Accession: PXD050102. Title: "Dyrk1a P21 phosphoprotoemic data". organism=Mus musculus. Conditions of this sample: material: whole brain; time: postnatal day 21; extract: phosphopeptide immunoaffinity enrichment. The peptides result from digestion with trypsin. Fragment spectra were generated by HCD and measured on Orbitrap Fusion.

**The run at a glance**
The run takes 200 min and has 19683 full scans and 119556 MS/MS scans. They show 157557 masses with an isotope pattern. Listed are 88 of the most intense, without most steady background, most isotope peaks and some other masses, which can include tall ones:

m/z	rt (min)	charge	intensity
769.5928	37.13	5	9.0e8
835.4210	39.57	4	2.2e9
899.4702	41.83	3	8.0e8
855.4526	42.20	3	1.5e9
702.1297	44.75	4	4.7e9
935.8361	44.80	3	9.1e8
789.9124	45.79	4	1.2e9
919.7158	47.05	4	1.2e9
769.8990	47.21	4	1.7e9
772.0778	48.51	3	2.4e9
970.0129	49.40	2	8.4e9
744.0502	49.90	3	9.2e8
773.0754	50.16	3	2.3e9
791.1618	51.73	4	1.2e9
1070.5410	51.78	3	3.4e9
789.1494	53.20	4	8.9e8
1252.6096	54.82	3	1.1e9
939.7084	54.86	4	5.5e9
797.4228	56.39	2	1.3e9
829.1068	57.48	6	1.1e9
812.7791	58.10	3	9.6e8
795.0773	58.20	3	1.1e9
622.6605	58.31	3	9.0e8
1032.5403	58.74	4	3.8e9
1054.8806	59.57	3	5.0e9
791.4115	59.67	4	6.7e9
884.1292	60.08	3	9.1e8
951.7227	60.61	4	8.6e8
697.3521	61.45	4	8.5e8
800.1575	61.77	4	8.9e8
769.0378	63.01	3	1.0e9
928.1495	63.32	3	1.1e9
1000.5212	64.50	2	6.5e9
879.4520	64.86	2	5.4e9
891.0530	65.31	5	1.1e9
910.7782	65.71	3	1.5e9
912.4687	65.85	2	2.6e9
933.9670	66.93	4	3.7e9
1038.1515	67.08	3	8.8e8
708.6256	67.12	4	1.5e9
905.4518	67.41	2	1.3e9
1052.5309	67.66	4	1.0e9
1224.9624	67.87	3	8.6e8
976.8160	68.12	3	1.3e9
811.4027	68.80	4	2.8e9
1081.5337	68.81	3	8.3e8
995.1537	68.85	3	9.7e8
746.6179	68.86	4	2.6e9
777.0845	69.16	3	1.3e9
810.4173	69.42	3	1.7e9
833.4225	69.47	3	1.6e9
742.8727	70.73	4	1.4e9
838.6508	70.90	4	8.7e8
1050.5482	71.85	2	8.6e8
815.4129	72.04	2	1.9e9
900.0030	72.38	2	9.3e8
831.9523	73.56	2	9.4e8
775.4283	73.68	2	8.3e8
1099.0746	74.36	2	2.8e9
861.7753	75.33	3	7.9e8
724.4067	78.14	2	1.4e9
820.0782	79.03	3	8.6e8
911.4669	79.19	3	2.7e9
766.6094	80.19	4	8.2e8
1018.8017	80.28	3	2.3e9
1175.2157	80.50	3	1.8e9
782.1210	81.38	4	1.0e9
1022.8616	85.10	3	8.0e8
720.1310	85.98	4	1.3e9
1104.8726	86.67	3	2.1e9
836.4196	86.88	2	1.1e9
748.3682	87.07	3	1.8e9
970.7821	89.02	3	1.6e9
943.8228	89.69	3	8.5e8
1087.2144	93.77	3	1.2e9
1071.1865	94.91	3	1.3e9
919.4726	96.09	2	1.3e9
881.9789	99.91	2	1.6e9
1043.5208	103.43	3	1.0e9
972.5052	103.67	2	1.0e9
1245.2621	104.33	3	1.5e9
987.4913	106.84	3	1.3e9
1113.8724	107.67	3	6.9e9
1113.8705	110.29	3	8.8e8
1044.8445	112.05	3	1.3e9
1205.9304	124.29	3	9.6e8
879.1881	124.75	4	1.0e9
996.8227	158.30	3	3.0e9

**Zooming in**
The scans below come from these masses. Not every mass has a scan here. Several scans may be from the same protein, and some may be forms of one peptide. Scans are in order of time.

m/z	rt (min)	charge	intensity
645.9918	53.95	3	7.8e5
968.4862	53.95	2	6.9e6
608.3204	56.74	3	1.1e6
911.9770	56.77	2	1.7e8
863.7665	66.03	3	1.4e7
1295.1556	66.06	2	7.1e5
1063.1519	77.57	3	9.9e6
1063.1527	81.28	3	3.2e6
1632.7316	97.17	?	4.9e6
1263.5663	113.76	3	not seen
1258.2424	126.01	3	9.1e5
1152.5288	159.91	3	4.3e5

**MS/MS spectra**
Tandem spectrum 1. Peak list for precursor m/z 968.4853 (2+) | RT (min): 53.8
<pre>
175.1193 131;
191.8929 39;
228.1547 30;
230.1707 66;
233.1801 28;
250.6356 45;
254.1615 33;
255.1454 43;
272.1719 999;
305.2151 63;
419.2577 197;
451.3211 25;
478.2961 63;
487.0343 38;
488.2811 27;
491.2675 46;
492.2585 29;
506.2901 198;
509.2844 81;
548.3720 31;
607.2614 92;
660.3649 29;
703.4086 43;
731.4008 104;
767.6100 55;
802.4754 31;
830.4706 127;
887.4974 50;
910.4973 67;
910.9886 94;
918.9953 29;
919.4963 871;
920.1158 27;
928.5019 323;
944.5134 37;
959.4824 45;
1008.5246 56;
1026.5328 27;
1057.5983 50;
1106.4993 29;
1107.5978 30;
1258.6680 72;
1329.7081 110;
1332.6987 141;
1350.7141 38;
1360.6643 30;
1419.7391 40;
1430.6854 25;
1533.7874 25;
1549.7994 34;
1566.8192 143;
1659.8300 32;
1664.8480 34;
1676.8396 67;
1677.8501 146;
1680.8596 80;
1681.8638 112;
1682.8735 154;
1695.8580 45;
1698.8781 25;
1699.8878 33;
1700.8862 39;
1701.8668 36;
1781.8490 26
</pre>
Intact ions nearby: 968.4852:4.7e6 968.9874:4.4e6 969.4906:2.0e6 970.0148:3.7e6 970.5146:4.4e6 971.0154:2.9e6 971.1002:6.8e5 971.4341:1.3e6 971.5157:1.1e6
Hits: {"(tmtpro)-NSPGAVGGLSNAPGT(ph)PR": "99%"}
Peak identities:
272.1719  y2
919.4963  prec-98(2+)
506.2901  b2
419.2577  b1
1566.8192  b15-98
1332.6987  y15-98
175.1193  y1
830.4706  b6
1329.7081  b12
731.4008  b5
607.2614  y5
509.2844  y5-98
1258.6680  b11
478.2961  a2
305.2151  tag ion
1008.5246  y11-98
887.4974  b7
1057.5983  b9
959.4824  prec-18(2+)
703.4086  a5
255.1454  y2-17
1419.7391  y16-98
944.5134  b8
254.1615  y2-18
802.4754  a6
1107.5978  y12-98
1106.4993  y11
660.3649  b4
488.2811  b2-18
1430.6854  y15

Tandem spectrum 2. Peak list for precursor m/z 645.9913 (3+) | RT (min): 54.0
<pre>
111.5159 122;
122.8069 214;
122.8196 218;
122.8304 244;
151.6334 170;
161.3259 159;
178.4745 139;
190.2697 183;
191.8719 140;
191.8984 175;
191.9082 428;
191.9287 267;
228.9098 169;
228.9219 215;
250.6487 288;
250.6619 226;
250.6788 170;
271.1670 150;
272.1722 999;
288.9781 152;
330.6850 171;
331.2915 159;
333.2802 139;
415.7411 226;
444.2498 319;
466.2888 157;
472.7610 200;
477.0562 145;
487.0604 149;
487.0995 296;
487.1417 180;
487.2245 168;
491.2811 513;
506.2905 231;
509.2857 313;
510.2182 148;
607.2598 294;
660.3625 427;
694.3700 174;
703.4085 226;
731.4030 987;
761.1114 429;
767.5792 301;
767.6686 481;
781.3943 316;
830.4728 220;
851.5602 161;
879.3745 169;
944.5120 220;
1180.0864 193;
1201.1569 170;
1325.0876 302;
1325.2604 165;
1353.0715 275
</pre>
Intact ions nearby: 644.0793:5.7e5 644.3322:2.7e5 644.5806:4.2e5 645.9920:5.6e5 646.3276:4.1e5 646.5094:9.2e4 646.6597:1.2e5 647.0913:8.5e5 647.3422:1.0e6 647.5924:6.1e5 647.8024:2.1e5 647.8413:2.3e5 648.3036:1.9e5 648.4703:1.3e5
Same neutral mass as scan 1, at another charge and at about the same time. Shared peaks include scan 1's b2, b4, b5, b6, b8, y2 and y5.
Hits: {"(tmtpro)-NSPGAVGGLSNAPGT(ph)PR": "99%"}
Peak identities:
272.1722  y2
731.4030  b5
660.3625  b4
781.3943  y8-98
509.2857  y5-98
607.2598  y5
506.2905  b2
703.4085  a5
830.4728  b6
944.5120  b8
694.3700  y7-98
879.3745  y8

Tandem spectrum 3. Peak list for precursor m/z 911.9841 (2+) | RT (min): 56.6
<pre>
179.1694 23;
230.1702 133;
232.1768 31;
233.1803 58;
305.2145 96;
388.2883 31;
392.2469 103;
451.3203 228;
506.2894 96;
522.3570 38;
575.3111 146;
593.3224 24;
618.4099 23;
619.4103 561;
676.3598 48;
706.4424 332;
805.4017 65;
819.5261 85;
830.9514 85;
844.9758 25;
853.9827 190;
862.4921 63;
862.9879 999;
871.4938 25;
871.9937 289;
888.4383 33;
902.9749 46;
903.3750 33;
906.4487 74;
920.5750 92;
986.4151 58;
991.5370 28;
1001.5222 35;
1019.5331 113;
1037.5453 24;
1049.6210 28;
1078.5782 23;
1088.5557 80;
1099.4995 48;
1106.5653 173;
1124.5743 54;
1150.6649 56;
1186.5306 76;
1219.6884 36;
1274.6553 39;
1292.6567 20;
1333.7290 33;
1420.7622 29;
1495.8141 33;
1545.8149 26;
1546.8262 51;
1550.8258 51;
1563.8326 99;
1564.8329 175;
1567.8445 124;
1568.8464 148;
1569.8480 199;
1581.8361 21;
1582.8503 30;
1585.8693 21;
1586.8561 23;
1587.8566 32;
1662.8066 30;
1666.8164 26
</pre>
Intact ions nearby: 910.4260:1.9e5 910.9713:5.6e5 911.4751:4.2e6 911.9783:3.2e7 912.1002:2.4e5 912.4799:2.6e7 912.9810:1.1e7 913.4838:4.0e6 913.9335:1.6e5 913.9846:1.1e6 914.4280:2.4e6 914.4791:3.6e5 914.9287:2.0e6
Hits: {"(tmtpro)-SNS(ph)TETLSPAK(tmtpro)": "90%", "(tmtpro)-SNST(ph)ETLSPAK(tmtpro)": "10%"}
Peak identities (best match):
862.9879  prec-98(2+)
619.4103  y3
706.4424  y4
451.3203  y1
1106.5653  b8-98
575.3111  b3-98
1019.5331  b7-98
392.2469  b1
305.2145  tag ion
506.2894  b2
920.5750  y6
819.5261  y5
1186.5306  b8-18
906.4487  b6-98
805.4017  b5-98
986.4151  b6-18
1150.6649  y8
676.3598  b4-98
1099.4995  b7-18
902.9749  prec-18(2+)
1274.6553  b10-98
522.3570  y2
1219.6884  y9-98
1333.7290  y10-98
903.3750  b5
1049.6210  y7

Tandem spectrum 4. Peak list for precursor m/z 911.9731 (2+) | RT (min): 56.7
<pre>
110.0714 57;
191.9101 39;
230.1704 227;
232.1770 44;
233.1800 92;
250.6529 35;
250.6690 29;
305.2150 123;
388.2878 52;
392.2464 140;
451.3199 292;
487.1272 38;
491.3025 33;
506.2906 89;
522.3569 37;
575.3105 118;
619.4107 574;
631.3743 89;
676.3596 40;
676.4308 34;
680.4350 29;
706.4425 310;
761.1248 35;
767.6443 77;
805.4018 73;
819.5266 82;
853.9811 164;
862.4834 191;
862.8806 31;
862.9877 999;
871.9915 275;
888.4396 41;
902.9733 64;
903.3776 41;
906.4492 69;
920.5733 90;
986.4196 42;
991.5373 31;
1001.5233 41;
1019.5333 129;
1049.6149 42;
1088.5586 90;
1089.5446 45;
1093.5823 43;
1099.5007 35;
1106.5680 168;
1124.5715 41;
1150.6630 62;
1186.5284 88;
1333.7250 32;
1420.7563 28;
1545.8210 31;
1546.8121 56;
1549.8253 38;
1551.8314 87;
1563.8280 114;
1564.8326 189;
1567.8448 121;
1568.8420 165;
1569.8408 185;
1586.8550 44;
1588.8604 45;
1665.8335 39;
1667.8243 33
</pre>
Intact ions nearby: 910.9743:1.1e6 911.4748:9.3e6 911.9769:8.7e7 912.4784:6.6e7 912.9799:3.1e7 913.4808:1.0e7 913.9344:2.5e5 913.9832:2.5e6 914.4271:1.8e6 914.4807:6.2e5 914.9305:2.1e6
The same precursor as scan 3 and at about the same time. Shared peaks include scan 3's y1, y2, y3, y4, y5, y6, y7 and y8.
Hits: {"(tmtpro)-SNS(ph)TETLSPAK(tmtpro)": "98%"}
Peak identities:
862.9877  prec-98(2+)
619.4107  y3
706.4425  y4
451.3199  y1
1106.5680  b8-98
392.2464  b1
1019.5333  b7-98
305.2150  tag ion
575.3105  b3-98
920.5733  y6
506.2906  b2
1186.5284  b8-18
819.5266  y5
805.4018  b5-98
906.4492  b6-98
902.9733  prec-18(2+)
1150.6630  y8
1049.6149  y7
986.4196  b6-18
903.3776  b5
676.3596  b4-98
522.3569  y2
1099.5007  b7-18
1333.7250  y10-98

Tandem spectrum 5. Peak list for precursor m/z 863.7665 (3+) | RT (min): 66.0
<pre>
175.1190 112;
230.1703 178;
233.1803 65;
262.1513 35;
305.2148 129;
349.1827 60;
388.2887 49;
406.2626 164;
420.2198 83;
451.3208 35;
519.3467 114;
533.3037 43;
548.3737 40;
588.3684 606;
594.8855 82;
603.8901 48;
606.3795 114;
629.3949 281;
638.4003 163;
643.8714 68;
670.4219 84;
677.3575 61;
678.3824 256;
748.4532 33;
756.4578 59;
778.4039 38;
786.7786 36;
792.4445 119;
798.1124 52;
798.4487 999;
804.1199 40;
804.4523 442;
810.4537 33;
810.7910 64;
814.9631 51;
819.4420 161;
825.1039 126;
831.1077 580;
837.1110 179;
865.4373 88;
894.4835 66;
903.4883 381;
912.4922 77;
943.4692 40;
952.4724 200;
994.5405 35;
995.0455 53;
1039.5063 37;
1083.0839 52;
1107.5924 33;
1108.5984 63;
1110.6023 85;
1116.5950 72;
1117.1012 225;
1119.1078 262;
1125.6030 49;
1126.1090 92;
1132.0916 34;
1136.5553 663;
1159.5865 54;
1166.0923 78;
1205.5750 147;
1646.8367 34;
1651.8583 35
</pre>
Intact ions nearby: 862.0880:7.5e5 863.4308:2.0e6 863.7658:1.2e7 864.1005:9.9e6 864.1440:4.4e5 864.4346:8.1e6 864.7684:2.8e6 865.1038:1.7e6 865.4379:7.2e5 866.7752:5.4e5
Hits: {"(tmtpro)-TLS(ph)PAK(tmtpro)S(ph)PSSSTGSIASSR": "99%"}
Peak identities:
1136.5553  y12
588.3684  b3-98
831.1077  prec-98(3+)
903.4883  y16-98(2+)
678.3824  b7-98(2+)
952.4724  y10
406.2626  b1
819.4420  y14-98(2+)
1205.5750  y13-98
305.2148  tag ion
519.3467  b2
175.1190  y1
865.4373  y9
420.2198  y4
594.8855  b6-98(2+)
643.8714  b6(2+)
677.3575  y7
349.1827  y3
756.4578  b5-98
533.3037  y5
943.4692  y16-18(2+)
778.4039  y8
1039.5063  y11
262.1513  y2

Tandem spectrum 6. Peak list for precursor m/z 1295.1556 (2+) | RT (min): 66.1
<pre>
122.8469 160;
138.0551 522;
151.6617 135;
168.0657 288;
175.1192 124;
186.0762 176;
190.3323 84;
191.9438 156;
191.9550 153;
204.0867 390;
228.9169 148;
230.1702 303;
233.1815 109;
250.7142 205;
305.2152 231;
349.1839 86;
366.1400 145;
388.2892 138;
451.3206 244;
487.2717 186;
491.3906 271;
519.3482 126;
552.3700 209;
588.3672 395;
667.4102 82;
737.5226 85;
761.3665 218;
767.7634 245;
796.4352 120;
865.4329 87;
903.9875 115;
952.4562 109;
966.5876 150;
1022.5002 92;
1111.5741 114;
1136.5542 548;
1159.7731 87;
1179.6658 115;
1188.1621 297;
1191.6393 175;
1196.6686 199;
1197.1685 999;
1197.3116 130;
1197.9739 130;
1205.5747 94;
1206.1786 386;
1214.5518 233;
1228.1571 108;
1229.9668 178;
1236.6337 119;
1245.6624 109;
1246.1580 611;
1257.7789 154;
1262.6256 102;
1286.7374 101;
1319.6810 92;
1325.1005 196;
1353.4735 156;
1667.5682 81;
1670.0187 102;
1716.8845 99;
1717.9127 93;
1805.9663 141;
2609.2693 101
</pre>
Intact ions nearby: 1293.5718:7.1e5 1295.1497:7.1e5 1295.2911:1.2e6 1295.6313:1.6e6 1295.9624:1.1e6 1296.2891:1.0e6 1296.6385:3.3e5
Same neutral mass as scan 5, at another charge and at about the same time. The peaks in common include that scan's b2, y1, y3, y9 and y12.
Hits: {"(tmtpro)-TLS(ph)PAK(tmtpro)S(ph)PSSSTGSIASSR": "90%"}
Peak identities:
1246.1580  prec-98(2+)
1136.5542  y12
588.3672  b3-98
305.2152  tag ion
1805.9663  y16-98
519.3482  b2
175.1192  y1
1286.7374  b6
1205.5747  y13-98
865.4329  y9
349.1839  y3

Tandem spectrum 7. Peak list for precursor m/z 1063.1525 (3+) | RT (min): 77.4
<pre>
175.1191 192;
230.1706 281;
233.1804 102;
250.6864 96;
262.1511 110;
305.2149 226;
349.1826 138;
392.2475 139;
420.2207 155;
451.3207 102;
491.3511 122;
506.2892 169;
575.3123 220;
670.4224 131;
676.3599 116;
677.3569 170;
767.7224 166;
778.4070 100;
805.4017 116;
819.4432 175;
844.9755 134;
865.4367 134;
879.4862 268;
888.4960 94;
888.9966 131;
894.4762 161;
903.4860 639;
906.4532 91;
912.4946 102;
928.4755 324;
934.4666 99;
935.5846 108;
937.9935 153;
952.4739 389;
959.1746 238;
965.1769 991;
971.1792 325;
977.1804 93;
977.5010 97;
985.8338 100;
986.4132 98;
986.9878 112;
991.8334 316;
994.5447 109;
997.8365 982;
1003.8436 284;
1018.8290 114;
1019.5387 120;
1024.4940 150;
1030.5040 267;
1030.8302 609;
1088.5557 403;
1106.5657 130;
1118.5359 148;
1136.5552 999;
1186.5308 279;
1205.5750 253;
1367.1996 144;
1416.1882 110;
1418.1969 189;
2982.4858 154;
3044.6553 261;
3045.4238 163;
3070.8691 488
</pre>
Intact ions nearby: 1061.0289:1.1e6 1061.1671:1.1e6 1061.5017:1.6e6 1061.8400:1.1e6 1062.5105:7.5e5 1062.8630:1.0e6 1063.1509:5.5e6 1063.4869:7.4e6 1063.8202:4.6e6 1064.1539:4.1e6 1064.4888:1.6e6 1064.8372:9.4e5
Compared with scan 6, this peptide measures about 598.14 Da heavier. Recurring here: scan 6's y1, y3, y9 and y12.
Hits: {"(tmtpro)-SNS(ph)TETLS(ph)PAK(tmtpro)S(ph)PSSSTGSIASSR": "95%"}
Peak identities:
1136.5552  y12
903.4860  y16-98(2+)
1030.8302  prec-98(3+) M+1
952.4739  y10
1186.5308  b8-98
1030.5040  prec-98(3+)
1205.5750  y13-98
305.2149  tag ion
575.3123  b3-98
175.1191  y1
819.4432  y14-98(2+)
677.3569  y7
506.2892  b2
420.2207  y4
1118.5359  y12-18
392.2475  b1
349.1826  y3
865.4367  y9
1019.5387  b7-98
805.4017  b5-98
676.3599  b4-98
986.9878  y17-98(2+)
262.1511  y2
778.4070  y8
934.4666  y10-18
986.4132  b6-18
906.4532  b6-98

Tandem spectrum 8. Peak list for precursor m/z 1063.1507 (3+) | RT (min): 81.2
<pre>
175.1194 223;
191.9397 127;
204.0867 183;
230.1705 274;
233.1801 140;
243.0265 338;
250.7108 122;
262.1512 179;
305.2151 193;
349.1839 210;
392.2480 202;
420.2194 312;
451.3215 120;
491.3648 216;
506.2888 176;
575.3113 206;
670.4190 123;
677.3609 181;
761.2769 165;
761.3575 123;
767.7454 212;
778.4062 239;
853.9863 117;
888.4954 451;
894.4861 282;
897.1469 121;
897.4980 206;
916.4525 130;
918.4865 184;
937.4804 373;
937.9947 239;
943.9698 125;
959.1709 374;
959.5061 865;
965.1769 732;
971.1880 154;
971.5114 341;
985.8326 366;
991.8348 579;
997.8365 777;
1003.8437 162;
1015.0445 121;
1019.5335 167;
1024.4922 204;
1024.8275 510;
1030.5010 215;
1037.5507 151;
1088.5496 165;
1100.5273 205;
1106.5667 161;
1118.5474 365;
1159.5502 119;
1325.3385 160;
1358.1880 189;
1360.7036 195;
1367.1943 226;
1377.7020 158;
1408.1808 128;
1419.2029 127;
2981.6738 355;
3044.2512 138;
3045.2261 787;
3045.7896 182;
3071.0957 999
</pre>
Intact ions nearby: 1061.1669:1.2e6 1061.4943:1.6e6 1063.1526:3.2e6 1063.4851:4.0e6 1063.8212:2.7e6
Hits: {"(tmtpro)-SNS(ph)TETLSPAK(tmtpro)S(ph)PS(ph)SSTGSIASSR": "40%", "(tmtpro)-SNSTETLS(ph)PAK(tmtpro)S(ph)PSSS(ph)TGSIASSR": "20%", "(tmtpro)-SNSTETLS(ph)PAK(tmtpro)S(ph)PSS(ph)STGSIASSR": "15%", "(tmtpro)-SNSTETLS(ph)PAK(tmtpro)S(ph)PS(ph)SSTGSIASSR": "10%"}
Peak identities (best match):
937.4804  b12-98(2+)
1118.5474  y12-98
420.2194  y4
778.4062  y8
175.1194  y1
1030.5010  prec-98(3+)
349.1839  y3
575.3113  b3-98
392.2480  b1
305.2151  tag ion
677.3609  y7
262.1512  y2
506.2888  b2
1019.5335  b7-98
1106.5667  b8-98
853.9863  b11-98(2+)

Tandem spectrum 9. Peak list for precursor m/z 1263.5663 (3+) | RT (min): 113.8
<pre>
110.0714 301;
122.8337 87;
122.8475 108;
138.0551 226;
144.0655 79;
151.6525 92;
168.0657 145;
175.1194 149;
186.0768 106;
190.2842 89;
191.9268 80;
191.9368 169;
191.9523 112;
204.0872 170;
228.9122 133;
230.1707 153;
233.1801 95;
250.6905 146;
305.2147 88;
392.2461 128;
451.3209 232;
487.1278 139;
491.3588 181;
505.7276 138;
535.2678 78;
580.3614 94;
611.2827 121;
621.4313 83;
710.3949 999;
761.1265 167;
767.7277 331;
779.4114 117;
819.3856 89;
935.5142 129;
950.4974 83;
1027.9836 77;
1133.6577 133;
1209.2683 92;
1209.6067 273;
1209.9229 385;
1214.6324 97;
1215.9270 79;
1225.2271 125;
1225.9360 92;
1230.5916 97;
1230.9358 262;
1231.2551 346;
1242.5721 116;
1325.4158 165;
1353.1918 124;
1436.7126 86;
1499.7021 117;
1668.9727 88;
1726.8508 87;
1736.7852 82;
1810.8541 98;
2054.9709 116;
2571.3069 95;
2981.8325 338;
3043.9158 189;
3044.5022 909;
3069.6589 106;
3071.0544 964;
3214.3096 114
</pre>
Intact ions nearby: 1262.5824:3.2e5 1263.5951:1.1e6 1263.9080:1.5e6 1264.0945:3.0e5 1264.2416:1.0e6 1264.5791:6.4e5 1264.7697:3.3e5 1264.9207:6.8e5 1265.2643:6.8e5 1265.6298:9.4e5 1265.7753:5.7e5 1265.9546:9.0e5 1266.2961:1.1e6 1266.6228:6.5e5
Hits: {"(tmtpro)-DDGEM(ox)AAAGTFLHPFPSESVSAC(cam)VDS(ph)PPAAAAGR": "50%"}
Peak identities:
710.3949  y8
110.0714  imm H
175.1194  y1
392.2461  a1
1499.7021  b12
779.4114  y9-98
2054.9709  y21-98
1810.8541  y19-98
305.2147  tag ion
535.2678  b2
1027.9836  y21-98(2+)

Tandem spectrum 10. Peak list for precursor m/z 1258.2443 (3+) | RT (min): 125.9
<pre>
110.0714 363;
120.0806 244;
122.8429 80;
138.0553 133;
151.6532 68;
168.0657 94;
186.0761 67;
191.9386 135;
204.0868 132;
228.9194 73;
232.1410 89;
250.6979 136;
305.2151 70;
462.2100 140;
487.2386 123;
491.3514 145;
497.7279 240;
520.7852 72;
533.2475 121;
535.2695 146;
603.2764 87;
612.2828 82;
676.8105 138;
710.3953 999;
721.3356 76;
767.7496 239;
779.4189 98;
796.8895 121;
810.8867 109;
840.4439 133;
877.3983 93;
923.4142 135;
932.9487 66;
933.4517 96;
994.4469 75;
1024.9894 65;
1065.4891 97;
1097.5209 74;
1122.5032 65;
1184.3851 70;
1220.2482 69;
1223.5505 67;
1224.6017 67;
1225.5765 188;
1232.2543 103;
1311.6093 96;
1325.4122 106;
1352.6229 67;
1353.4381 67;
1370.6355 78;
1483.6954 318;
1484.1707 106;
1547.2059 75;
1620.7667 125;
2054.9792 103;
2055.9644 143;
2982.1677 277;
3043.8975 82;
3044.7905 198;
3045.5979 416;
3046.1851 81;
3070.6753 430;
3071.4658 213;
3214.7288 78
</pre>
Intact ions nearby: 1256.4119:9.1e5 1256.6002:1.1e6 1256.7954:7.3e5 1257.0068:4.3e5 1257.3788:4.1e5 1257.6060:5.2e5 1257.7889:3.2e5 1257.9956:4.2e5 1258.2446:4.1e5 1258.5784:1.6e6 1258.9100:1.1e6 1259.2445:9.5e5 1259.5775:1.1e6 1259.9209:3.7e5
Hits: {"(tmtpro)-DDGEMAAAGTFLHPFPSESVSAC(cam)VDS(ph)PPAAAAGR": "99%"}
Peak identities:
710.3953  y8
110.0714  imm H
1483.6954  b12
120.0806  imm F
1225.5765  prec-98(3+)
535.2695  b2
923.4142  b6
1620.7667  b13
810.8867  b13(2+)
2054.9792  y21-98
779.4189  y9-98
1065.4891  b8
1311.6093  y14-98
933.4517  b15(2+) M+1
877.3983  y9
232.1410  y2
1370.6355  b11
721.3356  b4
994.4469  b7
305.2151  tag ion
1223.5505  b10
1352.6229  b11-18
932.9487  b15(2+)
1024.9894  b17(2+)
1122.5032  b9

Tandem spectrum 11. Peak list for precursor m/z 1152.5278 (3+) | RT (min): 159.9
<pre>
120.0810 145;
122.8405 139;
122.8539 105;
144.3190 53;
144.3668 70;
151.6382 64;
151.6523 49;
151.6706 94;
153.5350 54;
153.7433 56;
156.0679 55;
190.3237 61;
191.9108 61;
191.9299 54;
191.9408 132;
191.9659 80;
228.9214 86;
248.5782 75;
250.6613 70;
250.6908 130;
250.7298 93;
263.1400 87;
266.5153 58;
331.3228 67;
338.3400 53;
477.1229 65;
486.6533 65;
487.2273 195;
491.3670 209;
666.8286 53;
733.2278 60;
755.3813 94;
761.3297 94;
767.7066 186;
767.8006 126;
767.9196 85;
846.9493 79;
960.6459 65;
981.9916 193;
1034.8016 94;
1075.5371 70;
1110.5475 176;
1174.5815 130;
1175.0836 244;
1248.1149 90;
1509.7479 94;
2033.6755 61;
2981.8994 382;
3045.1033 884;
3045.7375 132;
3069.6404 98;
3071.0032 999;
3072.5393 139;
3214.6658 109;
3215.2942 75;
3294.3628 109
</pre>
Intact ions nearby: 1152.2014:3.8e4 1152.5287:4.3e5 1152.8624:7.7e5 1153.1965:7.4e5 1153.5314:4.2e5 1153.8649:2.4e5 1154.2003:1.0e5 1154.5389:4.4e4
Hits: {"(tmtpro)-TTTTYLDNGTHPIQDWAQFES(ph)DSSLFP": "20%", "(tmtpro)-TTTTYLDNGTHPIQDWAQFESDS(ph)SLFP": "20%", "(tmtpro)-TTTTYLDNGTHPIQDWAQFESDSS(ph)LFP": "20%"}
Peak identities (best match):
1175.0836  b18(2+) M+1
981.9916  b15(2+)
1110.5475  b17(2+)
120.0810  imm F
1174.5815  b18(2+)
1509.7479  b11
755.3813  b11(2+)
1248.1149  b19(2+)
263.1400  y2

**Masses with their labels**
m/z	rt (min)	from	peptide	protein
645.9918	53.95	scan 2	(tmtpro)-NSPGAVGGLSNAPGT(ph)PR	Ssbp4
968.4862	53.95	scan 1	(tmtpro)-NSPGAVGGLSNAPGT(ph)PR	Ssbp4
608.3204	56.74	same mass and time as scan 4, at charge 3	(tmtpro)-SNS(ph)TETLSPAK(tmtpro)	Adam22
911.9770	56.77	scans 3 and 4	(tmtpro)-SNS(ph)TETLSPAK(tmtpro)	Adam22
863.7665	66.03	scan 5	(tmtpro)-TLS(ph)PAK(tmtpro)S(ph)PSSSTGSIASSR	Adam22
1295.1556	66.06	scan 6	(tmtpro)-TLS(ph)PAK(tmtpro)S(ph)PSSSTGSIASSR	Adam22
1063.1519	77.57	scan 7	(tmtpro)-SNS(ph)TETLS(ph)PAK(tmtpro)S(ph)PSSSTGSIASSR	Adam22
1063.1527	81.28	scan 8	(tmtpro)-SNS(ph)TETLSPAK(tmtpro)S(ph)PS(ph)SSTGSIASSR (only a guess)	Adam22, if the peptide is right
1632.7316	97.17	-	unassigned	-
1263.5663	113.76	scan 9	(tmtpro)-DDGEM(ox)AAAGTFLHPFPSESVSAC(cam)VDS(ph)PPAAAAGR (only a guess)	Ssbp4, if the peptide is right
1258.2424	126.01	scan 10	(tmtpro)-DDGEMAAAGTFLHPFPSESVSAC(cam)VDS(ph)PPAAAAGR	Ssbp4
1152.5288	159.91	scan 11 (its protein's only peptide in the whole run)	(tmtpro)-TTTTYLDNGTHPIQDWAQFES(ph)DSSLFP (only a guess)	Cbarp, if the peptide is right (rests on one peptide)

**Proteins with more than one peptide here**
- Scans 1, 2 and 10: 2 peptides of Single stranded DNA binding protein 4 (Ssbp4, A0A1B0GRX5). These scans cover residues 218-268 of its 286 residues. Scan 9 may belong here too.
- Scans 3, 4, 5, 6 and 7: 3 peptides of Disintegrin and metalloproteinase domain-containing protein 22 (Adam22, Q9R1V6). These scans cover residues 853-876 of its 904 residues. Scan 8 may belong here too.